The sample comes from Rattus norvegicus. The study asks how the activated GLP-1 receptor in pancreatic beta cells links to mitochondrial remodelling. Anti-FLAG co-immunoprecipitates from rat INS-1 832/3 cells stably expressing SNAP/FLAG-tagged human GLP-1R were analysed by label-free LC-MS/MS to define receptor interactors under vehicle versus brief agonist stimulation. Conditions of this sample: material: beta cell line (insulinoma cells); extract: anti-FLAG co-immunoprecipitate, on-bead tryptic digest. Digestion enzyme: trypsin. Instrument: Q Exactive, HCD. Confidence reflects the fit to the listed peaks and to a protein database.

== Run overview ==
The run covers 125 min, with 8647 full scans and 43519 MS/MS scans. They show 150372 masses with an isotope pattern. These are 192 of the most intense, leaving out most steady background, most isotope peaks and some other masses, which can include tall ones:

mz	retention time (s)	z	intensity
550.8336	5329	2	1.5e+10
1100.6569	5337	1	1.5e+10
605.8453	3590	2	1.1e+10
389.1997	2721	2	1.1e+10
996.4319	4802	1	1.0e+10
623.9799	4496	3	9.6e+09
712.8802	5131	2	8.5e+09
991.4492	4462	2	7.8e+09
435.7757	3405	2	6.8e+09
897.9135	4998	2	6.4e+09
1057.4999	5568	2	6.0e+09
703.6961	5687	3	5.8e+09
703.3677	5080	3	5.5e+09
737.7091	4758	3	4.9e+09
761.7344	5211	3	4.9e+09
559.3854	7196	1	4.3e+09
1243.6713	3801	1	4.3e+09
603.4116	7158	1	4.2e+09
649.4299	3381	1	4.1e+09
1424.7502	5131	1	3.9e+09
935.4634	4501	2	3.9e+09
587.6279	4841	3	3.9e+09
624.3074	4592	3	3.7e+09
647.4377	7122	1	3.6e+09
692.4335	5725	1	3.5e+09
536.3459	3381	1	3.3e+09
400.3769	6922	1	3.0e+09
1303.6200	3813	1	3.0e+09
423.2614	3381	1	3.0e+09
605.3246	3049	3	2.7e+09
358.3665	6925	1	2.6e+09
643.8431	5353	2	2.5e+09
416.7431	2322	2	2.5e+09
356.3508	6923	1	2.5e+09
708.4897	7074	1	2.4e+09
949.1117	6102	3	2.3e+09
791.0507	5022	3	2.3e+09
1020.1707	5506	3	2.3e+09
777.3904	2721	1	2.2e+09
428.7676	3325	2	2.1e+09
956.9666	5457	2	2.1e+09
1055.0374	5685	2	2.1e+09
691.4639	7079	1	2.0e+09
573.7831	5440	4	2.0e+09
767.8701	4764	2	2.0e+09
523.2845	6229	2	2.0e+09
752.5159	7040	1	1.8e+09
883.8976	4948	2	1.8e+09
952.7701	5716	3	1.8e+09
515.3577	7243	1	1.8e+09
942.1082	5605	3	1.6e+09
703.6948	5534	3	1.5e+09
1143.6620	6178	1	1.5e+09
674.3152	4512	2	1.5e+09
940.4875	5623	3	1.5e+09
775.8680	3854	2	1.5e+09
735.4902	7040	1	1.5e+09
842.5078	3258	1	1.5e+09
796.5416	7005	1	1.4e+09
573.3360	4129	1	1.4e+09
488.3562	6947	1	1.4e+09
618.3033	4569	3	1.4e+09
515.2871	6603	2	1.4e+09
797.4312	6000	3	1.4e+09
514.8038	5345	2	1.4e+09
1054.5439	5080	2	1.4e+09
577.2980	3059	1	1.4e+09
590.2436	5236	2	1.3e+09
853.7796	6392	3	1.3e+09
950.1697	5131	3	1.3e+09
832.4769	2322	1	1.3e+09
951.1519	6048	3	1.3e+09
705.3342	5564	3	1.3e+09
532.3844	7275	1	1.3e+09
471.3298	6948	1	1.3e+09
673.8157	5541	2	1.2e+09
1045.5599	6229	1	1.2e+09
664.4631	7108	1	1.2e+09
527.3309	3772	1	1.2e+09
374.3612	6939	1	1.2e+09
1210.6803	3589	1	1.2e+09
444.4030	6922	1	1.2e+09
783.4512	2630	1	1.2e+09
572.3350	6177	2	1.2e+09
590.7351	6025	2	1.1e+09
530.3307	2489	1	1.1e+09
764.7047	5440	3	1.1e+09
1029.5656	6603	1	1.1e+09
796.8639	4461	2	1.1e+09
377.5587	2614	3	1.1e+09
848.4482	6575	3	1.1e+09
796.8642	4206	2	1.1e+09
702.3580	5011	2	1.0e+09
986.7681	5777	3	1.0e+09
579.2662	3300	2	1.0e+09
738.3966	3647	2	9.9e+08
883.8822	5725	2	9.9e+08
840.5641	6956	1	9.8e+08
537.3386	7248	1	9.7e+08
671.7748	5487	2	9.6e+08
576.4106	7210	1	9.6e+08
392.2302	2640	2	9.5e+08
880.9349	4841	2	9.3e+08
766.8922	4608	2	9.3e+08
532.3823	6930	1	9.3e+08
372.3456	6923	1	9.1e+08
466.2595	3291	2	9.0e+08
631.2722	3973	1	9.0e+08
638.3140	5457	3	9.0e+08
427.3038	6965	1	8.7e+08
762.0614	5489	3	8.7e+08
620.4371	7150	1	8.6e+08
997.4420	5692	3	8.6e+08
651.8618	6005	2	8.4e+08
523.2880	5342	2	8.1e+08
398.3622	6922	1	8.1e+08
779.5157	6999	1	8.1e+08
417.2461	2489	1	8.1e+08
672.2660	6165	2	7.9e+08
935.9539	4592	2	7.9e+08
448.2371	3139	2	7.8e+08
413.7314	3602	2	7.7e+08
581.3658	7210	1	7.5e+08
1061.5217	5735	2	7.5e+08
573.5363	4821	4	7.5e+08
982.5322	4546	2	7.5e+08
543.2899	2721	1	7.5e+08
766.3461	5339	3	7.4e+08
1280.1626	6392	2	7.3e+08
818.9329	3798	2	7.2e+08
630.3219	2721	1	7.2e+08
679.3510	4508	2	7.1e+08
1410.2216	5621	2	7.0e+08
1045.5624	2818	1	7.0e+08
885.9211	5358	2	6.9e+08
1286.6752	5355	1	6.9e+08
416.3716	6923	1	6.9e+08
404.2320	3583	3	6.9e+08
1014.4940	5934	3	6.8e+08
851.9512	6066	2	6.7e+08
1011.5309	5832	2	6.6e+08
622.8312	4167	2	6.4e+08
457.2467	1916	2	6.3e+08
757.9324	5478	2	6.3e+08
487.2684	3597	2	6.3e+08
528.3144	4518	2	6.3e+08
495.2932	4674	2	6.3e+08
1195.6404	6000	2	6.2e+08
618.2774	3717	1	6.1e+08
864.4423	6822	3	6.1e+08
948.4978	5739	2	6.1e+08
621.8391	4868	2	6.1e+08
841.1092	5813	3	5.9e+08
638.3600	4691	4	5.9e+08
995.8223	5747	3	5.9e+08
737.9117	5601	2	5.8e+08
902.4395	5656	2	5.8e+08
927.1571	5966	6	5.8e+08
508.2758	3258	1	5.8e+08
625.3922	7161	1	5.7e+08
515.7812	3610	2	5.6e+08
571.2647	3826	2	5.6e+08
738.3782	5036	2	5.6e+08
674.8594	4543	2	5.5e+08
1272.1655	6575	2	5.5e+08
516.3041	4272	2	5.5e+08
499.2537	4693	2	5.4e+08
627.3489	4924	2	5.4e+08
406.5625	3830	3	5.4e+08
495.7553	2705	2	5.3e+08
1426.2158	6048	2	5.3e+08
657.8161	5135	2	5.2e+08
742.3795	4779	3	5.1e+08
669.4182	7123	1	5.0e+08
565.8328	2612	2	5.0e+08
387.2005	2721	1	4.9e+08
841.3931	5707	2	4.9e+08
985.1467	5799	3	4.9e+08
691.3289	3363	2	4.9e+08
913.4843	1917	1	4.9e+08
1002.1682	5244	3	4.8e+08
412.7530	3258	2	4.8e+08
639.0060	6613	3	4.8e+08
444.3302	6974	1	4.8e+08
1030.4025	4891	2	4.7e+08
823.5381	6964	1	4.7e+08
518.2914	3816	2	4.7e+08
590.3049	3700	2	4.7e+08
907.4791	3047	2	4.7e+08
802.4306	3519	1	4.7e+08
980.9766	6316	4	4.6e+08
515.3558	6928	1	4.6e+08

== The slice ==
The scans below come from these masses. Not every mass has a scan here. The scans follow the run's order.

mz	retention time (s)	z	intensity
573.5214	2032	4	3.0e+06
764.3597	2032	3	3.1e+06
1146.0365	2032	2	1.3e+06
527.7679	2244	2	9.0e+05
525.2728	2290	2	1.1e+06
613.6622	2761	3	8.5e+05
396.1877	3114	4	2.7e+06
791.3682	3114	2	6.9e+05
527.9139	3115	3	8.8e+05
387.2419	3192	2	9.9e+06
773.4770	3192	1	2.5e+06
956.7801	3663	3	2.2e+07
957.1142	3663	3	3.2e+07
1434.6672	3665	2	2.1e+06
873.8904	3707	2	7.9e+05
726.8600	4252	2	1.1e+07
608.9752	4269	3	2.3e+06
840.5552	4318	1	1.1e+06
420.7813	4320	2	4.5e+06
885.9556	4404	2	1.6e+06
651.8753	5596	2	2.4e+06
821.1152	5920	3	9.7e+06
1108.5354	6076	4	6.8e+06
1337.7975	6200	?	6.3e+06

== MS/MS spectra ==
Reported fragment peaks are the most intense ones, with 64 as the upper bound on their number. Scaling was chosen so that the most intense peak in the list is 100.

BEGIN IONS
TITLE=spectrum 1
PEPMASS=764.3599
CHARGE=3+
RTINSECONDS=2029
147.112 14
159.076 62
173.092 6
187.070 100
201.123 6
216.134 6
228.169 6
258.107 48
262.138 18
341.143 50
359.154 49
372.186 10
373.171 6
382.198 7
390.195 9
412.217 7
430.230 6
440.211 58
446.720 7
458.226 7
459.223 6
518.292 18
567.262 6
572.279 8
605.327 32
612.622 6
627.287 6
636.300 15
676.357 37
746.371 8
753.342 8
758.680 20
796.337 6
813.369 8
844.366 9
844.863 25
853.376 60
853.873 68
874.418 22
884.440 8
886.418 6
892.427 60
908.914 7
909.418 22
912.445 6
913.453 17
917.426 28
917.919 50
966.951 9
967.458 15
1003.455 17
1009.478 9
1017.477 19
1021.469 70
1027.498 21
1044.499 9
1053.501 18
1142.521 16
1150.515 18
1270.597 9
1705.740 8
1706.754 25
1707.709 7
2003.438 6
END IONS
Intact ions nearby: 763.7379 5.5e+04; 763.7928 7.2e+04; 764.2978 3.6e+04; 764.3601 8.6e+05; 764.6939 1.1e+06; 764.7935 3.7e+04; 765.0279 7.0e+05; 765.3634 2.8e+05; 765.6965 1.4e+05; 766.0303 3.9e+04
Identified fragments: y1 +K (147.112) | y2 +D (262.138) | y3 +Q (390.195) | y4 +K (518.292) | y5 +S (605.327) | y6 +A (676.357) | y7^2 +S (382.198) | y8 +E (892.427) | y8^2 (446.720) | y9 +E (1021.469) | y10 +E (1150.515) | y15 (1705.740) | y15^2 (853.376) | y16^2 +K (917.426) | y17^2 +V (966.951) | y18^2 +T (1017.477) | b2 +DA (187.070) | b3 +A (258.107) | b4 +T (359.154) | b5 +V (458.226) | b9 (913.453) | b10 +N (1027.498) | b12 +NE (1270.597) | y3-H2O (372.186) | y3-NH3 (373.171) | y7-NH3 (746.371) | y8-H2O (874.418) | y9-H2O (1003.455) | y14-NH3^2 (796.337) | y15-H2O^2 (844.366) | y15-NH3^2 (844.863) | y16-NH3^2 (908.914) | b4-H2O (341.143) | b5-H2O (440.211) | b10-H2O (1009.478) | b12-NH3^2 (627.287) | a2 (159.076) | a5 (430.230) | precursor-NH3^3 (758.680) | AT internal (173.092) | TV internal (201.123) | SK internal (216.134) | VK internal (228.169) | y15^2 isotope (853.873) | y17^2 isotope (967.458)
First choice: DAATVKPTENNEEESASKQDK 99%

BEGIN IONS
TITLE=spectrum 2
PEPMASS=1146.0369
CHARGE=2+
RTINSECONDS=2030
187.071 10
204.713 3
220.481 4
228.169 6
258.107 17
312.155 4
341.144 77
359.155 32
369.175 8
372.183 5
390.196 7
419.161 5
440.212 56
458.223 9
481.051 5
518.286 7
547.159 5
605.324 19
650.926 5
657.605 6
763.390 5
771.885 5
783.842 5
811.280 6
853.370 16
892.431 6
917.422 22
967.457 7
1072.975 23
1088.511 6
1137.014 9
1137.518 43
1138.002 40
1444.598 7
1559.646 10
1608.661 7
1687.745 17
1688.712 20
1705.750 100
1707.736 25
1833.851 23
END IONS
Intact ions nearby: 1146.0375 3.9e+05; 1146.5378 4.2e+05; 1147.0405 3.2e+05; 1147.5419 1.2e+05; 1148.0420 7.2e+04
Same neutral mass as scan 1, at another charge and at about the same time. The peaks in common include that scan's b5, y3, y4, y5, y8, y15, y15^2 and y16^2.
Identified fragments: y3 +QDK (390.196) | y4 +K (518.286) | y5 +S (605.324) | y7 +SA (763.390) | y8 +E (892.431) | y14 (1608.661) | y15 +P (1705.750) | y15^2 (853.370) | y16 +K (1833.851) | y16^2 (917.422) | y20^2 (1088.511) | b2 +DA (187.071) | b3 +A (258.107) | b4 +T (359.155) | b5 +V (458.223) | b20^2 (1072.975) | y3-H2O (372.183) | y15-H2O (1687.745) | y15-NH3 (1688.712) | b4-H2O (341.144) | b5-H2O (440.212) | precursor-H2O^2 (1137.014) | precursor-NH3^2 (1137.518) | VK internal (228.169)
First choice: DAATVKPTENNEEESASKQDK 99%

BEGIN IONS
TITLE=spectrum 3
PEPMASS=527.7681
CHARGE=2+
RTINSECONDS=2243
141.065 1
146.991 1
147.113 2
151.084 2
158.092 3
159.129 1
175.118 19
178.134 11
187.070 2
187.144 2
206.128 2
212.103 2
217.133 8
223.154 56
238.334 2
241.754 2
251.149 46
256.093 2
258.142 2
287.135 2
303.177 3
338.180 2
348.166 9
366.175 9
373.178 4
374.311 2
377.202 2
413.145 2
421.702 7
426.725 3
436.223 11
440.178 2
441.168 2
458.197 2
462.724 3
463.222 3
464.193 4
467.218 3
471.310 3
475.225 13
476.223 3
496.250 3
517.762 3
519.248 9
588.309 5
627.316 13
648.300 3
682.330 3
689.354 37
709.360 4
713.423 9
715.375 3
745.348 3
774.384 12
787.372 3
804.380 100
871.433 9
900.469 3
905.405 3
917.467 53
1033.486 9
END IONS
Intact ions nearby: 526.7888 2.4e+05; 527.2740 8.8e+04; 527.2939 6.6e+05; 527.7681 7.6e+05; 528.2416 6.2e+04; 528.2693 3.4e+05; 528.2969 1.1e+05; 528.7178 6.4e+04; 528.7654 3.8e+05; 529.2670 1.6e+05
Identified fragments: y1 +R (175.118) | y4 +GNE (475.225) | y5 +I (588.309) | y6 +T (689.354) | y7 +D (804.380) | y8 +L (917.467) | b2 +HL (251.149) | b3 +D (366.175) | b4 +T (467.218) | y1-NH3 (158.092) | y2-NH3 (287.135) | y4-NH3 (458.197) | b3-H2O (348.166) | a2 (223.154) | a3 (338.180) | precursor-NH3^2 (519.248)
First choice: HLDTIGNER 99%

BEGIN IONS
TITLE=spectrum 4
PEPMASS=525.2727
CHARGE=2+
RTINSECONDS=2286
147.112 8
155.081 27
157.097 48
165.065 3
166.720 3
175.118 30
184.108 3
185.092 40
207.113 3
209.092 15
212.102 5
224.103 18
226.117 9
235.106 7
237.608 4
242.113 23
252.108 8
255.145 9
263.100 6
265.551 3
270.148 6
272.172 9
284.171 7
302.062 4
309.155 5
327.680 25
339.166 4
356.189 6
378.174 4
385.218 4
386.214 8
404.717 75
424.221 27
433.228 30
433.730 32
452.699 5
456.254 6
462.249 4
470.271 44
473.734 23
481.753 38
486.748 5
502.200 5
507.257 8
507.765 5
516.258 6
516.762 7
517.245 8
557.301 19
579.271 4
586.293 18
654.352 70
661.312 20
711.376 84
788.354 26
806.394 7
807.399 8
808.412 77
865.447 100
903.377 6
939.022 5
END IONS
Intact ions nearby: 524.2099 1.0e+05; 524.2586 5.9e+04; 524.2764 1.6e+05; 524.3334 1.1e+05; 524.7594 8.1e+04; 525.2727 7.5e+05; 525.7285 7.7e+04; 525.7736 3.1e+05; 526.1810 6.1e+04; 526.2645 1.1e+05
Identified fragments: y1 +R (175.118) | y2 +P (272.172) | y4 +PT (470.271) | y5 +S (557.301) | y6 +P (654.352) | y6^2 (327.680) | y7 +G (711.376) | y7^2 (356.189) | y8^2 +P (404.717) | y9 +G (865.447) | y9^2 (433.228) | y10^2 +P (481.753) | b2 +SP (185.092) | b3 +G (242.113) | b4 +P (339.166) | y2-NH3 (255.145) | y5-H2O^2 (270.148) | y9-H2O^2 (424.221) | b3-H2O (224.103) | b5-H2O (378.174) | a2 (157.097) | precursor-H2O^2 (516.258) | precursor-NH3^2 (516.762) | PG internal (155.081) | GPG internal (212.102) | PGPG internal (309.155) | y9^2 isotope (433.730)
First choice: SPGPGPSPTPR 99%

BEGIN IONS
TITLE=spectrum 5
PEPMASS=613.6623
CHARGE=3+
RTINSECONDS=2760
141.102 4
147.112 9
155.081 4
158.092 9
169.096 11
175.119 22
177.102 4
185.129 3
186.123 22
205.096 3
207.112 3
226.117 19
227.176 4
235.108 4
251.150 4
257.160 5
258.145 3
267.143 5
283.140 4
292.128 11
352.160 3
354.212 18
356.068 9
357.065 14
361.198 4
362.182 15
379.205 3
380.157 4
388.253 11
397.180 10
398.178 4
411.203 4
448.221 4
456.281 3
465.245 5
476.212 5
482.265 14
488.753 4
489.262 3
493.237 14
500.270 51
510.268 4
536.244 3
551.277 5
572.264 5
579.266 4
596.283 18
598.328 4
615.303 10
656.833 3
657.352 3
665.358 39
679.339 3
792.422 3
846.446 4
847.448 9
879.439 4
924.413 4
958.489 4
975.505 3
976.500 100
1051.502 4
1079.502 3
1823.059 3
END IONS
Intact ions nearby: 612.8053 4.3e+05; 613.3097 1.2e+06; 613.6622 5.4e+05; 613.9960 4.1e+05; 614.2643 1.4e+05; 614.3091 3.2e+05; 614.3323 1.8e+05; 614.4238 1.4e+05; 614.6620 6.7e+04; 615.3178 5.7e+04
Identified fragments: y1 +R (175.119) | y5 (551.277) | y6 +Q (679.339) | y7 +L (792.422) | y8 +S (879.439) | y9 +P (976.500) | y9^2 (488.753) | y13^2 (665.358) | b2 +GP (155.081) | b3 +Q (283.140) | b4 +N (397.180) | b5 +I (510.268) | y1-NH3 (158.092) | y9-H2O (958.489) | b4-NH3 (380.157) | b5-NH3 (493.237) | b9-NH3 (846.446) | PAG internal (226.117) | AGK internal (257.160) | PAGK internal (354.212)
First choice: GPQNIPAGKPSLQTSSTR 99%

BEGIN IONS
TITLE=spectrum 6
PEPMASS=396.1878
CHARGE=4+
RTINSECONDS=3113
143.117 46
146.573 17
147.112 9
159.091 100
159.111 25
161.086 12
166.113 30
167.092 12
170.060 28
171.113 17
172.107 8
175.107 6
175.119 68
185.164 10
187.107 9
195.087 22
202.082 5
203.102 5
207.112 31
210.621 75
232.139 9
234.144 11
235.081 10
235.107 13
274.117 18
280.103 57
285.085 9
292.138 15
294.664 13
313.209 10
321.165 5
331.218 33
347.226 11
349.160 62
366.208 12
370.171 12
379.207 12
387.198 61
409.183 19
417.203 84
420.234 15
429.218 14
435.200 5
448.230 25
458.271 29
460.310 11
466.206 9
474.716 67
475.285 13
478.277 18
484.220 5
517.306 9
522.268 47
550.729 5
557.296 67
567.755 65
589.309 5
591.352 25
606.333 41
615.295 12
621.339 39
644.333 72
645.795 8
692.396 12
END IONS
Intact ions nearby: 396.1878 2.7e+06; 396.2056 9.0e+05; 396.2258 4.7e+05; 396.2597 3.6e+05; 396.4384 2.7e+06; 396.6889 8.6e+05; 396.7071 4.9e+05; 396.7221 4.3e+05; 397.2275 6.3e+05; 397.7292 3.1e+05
Identified fragments: y1 +R (175.119) | y2 +R (331.218) | y2^2 (166.113) | y6^2 (417.203) | y7^2 +D (474.716) | y8^2 +W (567.755) | y10^2 +GV (645.795) | b3 +PGH (292.138) | b3^2 (146.573) | b4 +G (349.160) | b5 +V (448.230) | y2-H2O (313.209) | y3-NH3 (429.218) | y4-NH3 (615.295) | y7-NH3^2 (466.206) | a4 (321.165) | a5 (420.234) | W immonium (159.091)
First choice: PGHGVWDSNWDRR 99%

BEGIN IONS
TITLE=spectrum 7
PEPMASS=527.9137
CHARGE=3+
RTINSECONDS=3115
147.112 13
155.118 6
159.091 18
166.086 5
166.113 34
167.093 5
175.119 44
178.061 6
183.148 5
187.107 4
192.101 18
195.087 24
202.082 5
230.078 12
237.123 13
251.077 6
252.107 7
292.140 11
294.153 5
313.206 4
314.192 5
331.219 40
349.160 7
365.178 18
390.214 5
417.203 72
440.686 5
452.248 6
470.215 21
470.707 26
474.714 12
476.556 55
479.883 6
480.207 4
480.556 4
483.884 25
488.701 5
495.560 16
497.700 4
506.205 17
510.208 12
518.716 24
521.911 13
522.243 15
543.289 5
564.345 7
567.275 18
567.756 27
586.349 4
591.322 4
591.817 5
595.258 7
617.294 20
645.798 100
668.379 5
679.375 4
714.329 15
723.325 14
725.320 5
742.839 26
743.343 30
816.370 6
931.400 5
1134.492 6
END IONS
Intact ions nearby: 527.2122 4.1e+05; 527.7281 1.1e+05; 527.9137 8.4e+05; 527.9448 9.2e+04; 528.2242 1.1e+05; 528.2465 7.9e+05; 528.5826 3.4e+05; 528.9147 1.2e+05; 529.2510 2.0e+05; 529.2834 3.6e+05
The same neutral mass as scan 6, in a different charge state and at about the same time. Recurring here: scan 6's b4, y1, y2, y2^2, y6^2, y7^2, y8^2 and y10^2.
Identified fragments: y1 +R (175.119) | y2 +R (331.219) | y2^2 (166.113) | y6^2 (417.203) | y7^2 +D (474.714) | y8 +W (1134.492) | y8^2 (567.756) | y9^2 +V (617.294) | y10^2 +G (645.798) | y11^2 +H (714.329) | y11^3 (476.556) | y12^2 +G (742.839) | y12^3 (495.560) | b3 +PGH (292.140) | b4 +G (349.160) | y2-H2O (313.206) | y2-NH3 (314.192) | y5-NH3^2 (365.178) | y6-NH3 (816.370) | y7-NH3 (931.400) | precursor-H2O^3 (521.911) | precursor-NH3^3 (522.243) | GH-CO internal (167.093) | GH internal (195.087) | SN internal (202.082) | GHG internal (252.107) | HGV internal (294.153) | W immonium (159.091) | y12^2 isotope (743.343)
First choice: PGHGVWDSNWDRR 99%

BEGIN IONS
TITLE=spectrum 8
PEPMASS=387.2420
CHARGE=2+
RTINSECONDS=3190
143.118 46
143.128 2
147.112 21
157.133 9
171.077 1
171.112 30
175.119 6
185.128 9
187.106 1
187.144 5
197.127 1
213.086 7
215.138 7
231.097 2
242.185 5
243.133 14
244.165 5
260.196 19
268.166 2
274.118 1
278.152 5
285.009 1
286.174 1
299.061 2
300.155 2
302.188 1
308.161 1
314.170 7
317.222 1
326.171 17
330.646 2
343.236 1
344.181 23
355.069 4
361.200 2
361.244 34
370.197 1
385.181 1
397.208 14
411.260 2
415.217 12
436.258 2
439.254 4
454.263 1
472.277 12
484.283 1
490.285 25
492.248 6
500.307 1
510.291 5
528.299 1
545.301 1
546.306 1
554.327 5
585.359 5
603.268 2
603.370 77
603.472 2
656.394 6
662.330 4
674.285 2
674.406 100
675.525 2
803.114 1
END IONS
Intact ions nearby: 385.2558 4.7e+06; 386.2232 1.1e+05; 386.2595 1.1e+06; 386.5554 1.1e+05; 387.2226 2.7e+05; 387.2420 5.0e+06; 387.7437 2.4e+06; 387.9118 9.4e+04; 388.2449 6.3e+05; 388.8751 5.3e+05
Identified fragments: y1 +K (147.112) | y2 +L (260.196) | y3 +T (361.244) | y4 +E (490.285) | y5 +L (603.370) | y5^2 (302.188) | y6 +A (674.406) | b2 +VA (171.112) | y2-H2O (242.185) | y3-H2O (343.236) | y4-H2O (472.277) | y5-H2O (585.359) | y6-H2O (656.394) | a2 (143.118) | AL-CO internal (157.133) | AL internal (185.128) | TL-CO internal (187.144) | TL-H2O internal (197.127) | ET-H2O internal (213.086) | TL internal (215.138) | ET internal (231.097) | LE internal (243.133) | ALE internal (314.170) | LET-H2O internal (326.171) | LET internal (344.181) | ALET internal (415.217)
First choice: VALETLK 98%

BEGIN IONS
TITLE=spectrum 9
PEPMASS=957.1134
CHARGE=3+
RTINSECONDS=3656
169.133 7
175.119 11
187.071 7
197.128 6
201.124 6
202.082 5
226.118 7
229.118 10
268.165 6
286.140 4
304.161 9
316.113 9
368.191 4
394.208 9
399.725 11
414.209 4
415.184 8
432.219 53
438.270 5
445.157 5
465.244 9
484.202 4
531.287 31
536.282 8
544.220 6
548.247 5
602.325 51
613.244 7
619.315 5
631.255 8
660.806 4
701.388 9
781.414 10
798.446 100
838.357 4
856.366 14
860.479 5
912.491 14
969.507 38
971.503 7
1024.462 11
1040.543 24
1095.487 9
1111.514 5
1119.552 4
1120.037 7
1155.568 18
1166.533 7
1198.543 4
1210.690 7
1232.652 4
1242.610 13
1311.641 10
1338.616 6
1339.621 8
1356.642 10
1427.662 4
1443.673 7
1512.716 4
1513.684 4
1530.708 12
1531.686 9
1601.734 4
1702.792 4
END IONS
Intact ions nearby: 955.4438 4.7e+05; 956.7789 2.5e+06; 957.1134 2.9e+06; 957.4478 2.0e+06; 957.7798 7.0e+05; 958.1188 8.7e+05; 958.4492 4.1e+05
Identified fragments: y1 +R (175.119) | y2 +E (304.161) | y3 +Q (432.219) | y4 +V (531.287) | y5 +A (602.325) | y6 +V (701.388) | y7 +P (798.446) | y7^2 (399.725) | y8 +N (912.491) | y9 +G (969.507) | y10 +A (1040.543) | y11 +D (1155.568) | y12 +S (1242.610) | y13 +N (1356.642) | y14 +S (1443.673) | y15 +S (1530.708) | y16 +A (1601.734) | y17 +T (1702.792) | y24^2 (1119.552) | b2 +VE (229.118) | b3 +G (286.140) | b4 +E (415.184) | b5 +E (544.220) | b6 +S (631.255) | b9 +PAG (856.366) | b11 +PA (1024.462) | b12 +A (1095.487) | b13 +A (1166.533) | b15 +TA (1338.616) | y3-H2O (414.209) | y7-NH3 (781.414) | y13-NH3 (1339.621) | y15-H2O (1512.716) | y15-NH3 (1513.684) | b6-H2O (613.244) | b9-H2O (838.357) | a2 (201.124) | PV-CO internal (169.133) | EG internal (187.071) | PV internal (197.128) | SN internal (202.082) | PAG internal (226.118) | PVA internal (268.165) | EGE internal (316.113) | GNPV internal (368.191) | PAGPA internal (394.208) | EGEE internal (445.157) | PAGPAA internal (465.244)
First choice: VEGEESPAGPAAATASSNSDAGNPVAVQER as its M+1 isotope 99%

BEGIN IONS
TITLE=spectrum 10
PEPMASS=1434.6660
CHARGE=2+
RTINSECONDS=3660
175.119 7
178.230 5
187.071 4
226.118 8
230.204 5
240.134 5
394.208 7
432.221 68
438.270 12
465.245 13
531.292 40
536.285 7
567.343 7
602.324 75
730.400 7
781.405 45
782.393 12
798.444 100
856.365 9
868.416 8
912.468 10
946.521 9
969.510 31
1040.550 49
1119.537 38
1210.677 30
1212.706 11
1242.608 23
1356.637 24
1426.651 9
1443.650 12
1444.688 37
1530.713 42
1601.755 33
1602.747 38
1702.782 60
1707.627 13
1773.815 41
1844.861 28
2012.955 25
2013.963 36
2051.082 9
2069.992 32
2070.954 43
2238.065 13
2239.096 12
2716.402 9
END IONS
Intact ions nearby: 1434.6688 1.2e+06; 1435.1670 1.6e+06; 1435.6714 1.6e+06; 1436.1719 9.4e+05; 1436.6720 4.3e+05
Identified fragments: y1 +R (175.119) | y3 +QE (432.221) | y4 +V (531.292) | y5 +A (602.324) | y7 +PV (798.444) | y9 +GN (969.510) | y10 +A (1040.550) | y12 +SD (1242.608) | y13 +N (1356.637) | y15 +SS (1530.713) | y16 +A (1601.755) | y17 +T (1702.782) | y18 +A (1773.815) | y19 +A (1844.861) | y21 +PA (2012.955) | y22 +G (2069.992) | y24 +PA (2238.065) | y24^2 (1119.537) | b9 (856.365) | y7-NH3 (781.405) | y14-NH3 (1426.651) | EG internal (187.071) | PAG internal (226.118) | PAA internal (240.134) | PAGPA internal (394.208) | PAGPAA internal (465.245) | y16 isotope (1602.747) | y21 isotope (2013.963)
First choice: VEGEESPAGPAAATASSNSDAGNPVAVQER 99%

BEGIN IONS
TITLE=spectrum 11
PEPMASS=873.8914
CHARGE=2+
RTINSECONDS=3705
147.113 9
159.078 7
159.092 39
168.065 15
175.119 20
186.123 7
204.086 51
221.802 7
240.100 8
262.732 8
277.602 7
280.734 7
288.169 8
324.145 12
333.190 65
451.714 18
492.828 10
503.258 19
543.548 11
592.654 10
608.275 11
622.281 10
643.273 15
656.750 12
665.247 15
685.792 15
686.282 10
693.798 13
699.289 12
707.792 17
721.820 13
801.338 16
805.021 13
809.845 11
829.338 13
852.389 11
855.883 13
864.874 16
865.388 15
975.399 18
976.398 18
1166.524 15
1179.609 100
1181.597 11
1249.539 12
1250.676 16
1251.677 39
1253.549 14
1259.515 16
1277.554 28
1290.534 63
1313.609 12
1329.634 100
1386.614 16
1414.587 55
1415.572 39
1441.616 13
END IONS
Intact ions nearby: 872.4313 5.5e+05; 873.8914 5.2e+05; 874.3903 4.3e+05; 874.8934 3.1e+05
Identified fragments: y1 +K (147.113) | y2 +W (333.190) | y9 (1166.524) | y10 +S (1253.549) | y12 +ST (1441.616) | b2 +TG (159.078) | b8 (829.338) | b12 (1277.554) | b13 +H (1414.587) | b13^2 (707.792) | b12-H2O (1259.515) | a8 (801.338) | a12 (1249.539) | precursor-H2O^2 (864.874) | precursor-NH3^2 (865.388) | W immonium (159.092)
First choice: TGFSTSPESPYTHWK with a sodium ion in place of a proton (+21.982 Da) (unlocalised) 90%

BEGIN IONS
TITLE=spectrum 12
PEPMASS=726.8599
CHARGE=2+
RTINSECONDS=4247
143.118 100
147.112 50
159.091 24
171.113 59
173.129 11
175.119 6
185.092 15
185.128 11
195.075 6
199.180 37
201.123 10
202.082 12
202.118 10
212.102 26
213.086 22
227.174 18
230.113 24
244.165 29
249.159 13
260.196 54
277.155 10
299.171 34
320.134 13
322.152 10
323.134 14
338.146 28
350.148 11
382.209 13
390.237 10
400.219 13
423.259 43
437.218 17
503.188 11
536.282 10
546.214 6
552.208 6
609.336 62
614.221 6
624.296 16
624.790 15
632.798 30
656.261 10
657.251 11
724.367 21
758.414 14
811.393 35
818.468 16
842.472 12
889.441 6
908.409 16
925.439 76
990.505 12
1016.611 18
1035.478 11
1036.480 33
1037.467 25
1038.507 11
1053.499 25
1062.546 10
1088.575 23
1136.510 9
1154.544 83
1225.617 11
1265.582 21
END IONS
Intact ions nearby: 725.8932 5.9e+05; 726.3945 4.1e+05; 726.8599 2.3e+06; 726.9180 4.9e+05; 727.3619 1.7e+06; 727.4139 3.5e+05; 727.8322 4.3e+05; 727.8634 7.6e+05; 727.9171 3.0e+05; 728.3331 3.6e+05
Identified fragments: y1 +K (147.112) | y2 +L (260.196) | y3 +Y (423.259) | y4 +W (609.336) | y5 +D (724.367) | y6 +S (811.393) | y7 +N (925.439) | y8 +Q (1053.499) | y9 +T (1154.544) | b2 +GL (171.113) | b3 +Q (299.171) | b4 +T (400.219) | y7-NH3 (908.409) | y8-H2O (1035.478) | y8-NH3 (1036.480) | y10-NH3 (1265.582) | y10-H2O^2 (632.798) | b4-H2O (382.209) | a2 (143.118) | NS internal (202.082) | QT-CO internal (202.118) | QT-H2O internal (212.102) | QT internal (230.113) | YL-CO internal (249.159) | YL internal (277.155) | WY-CO internal (322.152) | WY internal (350.148) | NSDW internal (503.188) | SDWY internal (552.208) | W immonium (159.091)
First choice: GLQTQNSDWYLK 99%

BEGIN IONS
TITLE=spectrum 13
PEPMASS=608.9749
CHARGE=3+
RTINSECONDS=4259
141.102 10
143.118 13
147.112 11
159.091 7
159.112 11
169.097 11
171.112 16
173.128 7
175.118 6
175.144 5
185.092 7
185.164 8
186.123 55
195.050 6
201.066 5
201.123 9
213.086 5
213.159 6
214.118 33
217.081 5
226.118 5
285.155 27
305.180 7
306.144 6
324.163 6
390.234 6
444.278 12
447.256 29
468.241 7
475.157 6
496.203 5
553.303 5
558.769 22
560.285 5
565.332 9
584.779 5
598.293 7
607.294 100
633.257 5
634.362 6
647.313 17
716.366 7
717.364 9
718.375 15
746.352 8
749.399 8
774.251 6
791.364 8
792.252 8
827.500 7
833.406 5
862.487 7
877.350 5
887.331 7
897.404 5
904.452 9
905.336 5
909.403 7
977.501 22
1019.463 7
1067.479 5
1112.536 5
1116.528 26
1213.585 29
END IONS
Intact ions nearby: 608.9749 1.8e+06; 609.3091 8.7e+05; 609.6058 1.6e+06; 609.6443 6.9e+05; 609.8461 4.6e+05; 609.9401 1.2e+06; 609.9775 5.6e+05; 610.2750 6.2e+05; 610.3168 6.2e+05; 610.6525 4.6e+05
Identified fragments: y1 +K (147.112) | y3 +SA (305.180) | y4 +Y (468.241) | y6 +HL (718.375) | y7 +D (833.406) | y8 +A (904.452) | y9 +D (1019.463) | y10 +P (1116.528) | y10^2 (558.769) | y11 +P (1213.585) | y11^2 (607.294) | b2 +NV (214.118) | b3 +A (285.155) | y2-NH3 (201.123) | y11-H2O^2 (598.293) | a2 (186.123) | VA-CO internal (143.118) | VA internal (171.112) | DP-CO internal (185.092) | VL-CO internal (185.164) | DP internal (213.086) | VL internal (213.159) | PPDAD internal (496.203) | PPDADH internal (633.257)
First choice: NVAVLDPPDADHLYSAK 99%

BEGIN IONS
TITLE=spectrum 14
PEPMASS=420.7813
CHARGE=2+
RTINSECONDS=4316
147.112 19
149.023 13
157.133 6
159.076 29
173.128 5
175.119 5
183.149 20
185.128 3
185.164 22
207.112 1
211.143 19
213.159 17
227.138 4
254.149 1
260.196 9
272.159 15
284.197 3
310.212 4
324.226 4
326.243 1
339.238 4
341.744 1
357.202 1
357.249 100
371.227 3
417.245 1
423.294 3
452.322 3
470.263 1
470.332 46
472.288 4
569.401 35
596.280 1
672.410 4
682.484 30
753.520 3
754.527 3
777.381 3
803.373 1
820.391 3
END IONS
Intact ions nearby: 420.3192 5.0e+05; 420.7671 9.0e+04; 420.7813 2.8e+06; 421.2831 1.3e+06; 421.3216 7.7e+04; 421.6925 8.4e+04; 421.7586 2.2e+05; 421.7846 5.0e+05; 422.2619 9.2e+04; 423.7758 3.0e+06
Identified fragments: y1 +K (147.112) | y2 +I (260.196) | y3 +P (357.249) | y4 +L (470.332) | y5 +V (569.401) | y6 +L (682.484) | y6^2 (341.744) | y7 +A (753.520) | b2 +SA (159.076) | b3 +L (272.159) | b4 +V (371.227) | y3-H2O (339.238) | y4-H2O (452.322) | b3-H2O (254.149) | AL-CO internal (157.133) | LP-CO internal (183.149) | AL internal (185.128) | LV-CO internal (185.164) | LP internal (211.143) | LV internal (213.159) | ALV internal (284.197) | VLP internal (310.212) | LPI internal (324.226) | LVL internal (326.243) | LVLP internal (423.294)
First choice: SALVLPIK 99%

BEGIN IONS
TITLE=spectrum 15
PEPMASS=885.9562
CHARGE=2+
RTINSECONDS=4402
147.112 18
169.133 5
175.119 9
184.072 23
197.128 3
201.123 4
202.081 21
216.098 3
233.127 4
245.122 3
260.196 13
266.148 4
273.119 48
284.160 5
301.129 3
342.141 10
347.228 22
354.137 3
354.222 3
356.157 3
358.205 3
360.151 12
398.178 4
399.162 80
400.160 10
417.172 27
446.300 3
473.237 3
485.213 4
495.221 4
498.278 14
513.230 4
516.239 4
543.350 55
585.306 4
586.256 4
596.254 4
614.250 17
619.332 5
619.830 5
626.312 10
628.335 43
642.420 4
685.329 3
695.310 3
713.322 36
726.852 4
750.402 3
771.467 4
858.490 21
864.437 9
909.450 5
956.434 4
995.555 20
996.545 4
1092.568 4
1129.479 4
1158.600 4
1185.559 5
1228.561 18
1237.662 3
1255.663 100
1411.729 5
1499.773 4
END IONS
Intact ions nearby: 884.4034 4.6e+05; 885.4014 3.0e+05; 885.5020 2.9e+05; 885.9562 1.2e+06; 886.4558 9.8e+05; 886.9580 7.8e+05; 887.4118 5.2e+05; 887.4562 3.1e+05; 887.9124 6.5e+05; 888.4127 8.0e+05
Identified fragments: y1 +K (147.112) | y2 +L (260.196) | y3 +S (347.228) | y4 +V (446.300) | y5 +P (543.350) | y6 +V (642.420) | y8 +SE (858.490) | y9 +H (995.555) | y9^2 (498.278) | y11 +PY (1255.663) | y11^2 (628.335) | b2 +(+43.01)-SA (202.081) | b3 +A (273.119) | b4 +S (360.151) | b5 +G (417.172) | b6 +V (516.239) | b11 (1129.479) | b12 +V (1228.561) | y11-H2O (1237.662) | y11-H2O^2 (619.332) | b2-H2O (184.072) | b4-H2O (342.141) | b5-H2O (399.162) | a3 (245.122) | VP-CO internal (169.133) | VP internal (197.128) | SL internal (201.123) | ASG internal (216.098) | PVS-H2O internal (266.148) | PVS internal (284.160) | YH internal (301.129) | HSE internal (354.137) | PYH internal (398.178) | PYHS internal (485.213) | PYHSEV internal (713.322) | y11-H2O^2 isotope (619.830)
First choice: (+43.01)-SAASGVPYHSEVPVSLK 90%

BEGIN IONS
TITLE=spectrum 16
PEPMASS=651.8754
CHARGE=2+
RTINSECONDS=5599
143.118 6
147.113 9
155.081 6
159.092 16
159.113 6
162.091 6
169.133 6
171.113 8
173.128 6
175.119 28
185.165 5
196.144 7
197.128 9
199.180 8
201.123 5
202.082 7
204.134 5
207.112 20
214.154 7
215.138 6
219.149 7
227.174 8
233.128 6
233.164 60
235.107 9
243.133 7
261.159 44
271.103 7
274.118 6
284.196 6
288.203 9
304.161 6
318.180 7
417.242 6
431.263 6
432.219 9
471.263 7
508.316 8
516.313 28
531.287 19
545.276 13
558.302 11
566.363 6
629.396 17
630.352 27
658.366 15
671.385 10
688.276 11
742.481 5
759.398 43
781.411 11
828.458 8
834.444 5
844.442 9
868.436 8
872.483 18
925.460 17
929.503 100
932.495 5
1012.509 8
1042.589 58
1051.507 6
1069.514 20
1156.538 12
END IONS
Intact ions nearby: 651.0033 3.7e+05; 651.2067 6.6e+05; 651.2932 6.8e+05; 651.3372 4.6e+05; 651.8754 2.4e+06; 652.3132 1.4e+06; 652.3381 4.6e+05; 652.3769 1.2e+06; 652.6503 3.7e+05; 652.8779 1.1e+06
Identified fragments: y1 +R (175.119) | y2 +E (304.161) | y3 +Q (432.219) | y4 +V (531.287) | y5 +V (630.352) | y6 +E (759.398) | y7 +L (872.483) | y8 +G (929.503) | y9 +I (1042.589) | b2 +FL (261.159) | b4 +IG (431.263) | a2 (233.164) | IG-CO internal (143.118) | IG internal (171.113) | LI-CO internal (199.180) | LE-CO internal (215.138) | LI internal (227.174) | LE internal (243.133) | LIG internal (284.196)
First choice: FLIGLEVVQER 99%

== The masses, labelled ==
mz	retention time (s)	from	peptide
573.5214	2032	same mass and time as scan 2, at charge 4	DAATVKPTENNEEESASKQDK
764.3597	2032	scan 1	DAATVKPTENNEEESASKQDK
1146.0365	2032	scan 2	DAATVKPTENNEEESASKQDK
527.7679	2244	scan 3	HLDTIGNER
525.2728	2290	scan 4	SPGPGPSPTPR
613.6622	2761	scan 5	GPQNIPAGKPSLQTSSTR
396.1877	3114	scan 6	PGHGVWDSNWDRR
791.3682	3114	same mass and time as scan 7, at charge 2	PGHGVWDSNWDRR
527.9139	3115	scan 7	PGHGVWDSNWDRR
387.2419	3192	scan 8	VALETLK
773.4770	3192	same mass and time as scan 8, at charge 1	VALETLK
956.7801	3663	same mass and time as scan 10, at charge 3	VEGEESPAGPAAATASSNSDAGNPVAVQER
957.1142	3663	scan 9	VEGEESPAGPAAATASSNSDAGNPVAVQER as its M+1 isotope
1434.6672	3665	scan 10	VEGEESPAGPAAATASSNSDAGNPVAVQER
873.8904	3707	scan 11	TGFSTSPESPYTHWK + a sodium ion in place of a proton (+21.982 Da) (site open)
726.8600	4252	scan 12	GLQTQNSDWYLK
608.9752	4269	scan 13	NVAVLDPPDADHLYSAK
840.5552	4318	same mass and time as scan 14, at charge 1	SALVLPIK
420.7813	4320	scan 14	SALVLPIK
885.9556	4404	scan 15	(+43.01)-SAASGVPYHSEVPVSLK
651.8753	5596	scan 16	FLIGLEVVQER
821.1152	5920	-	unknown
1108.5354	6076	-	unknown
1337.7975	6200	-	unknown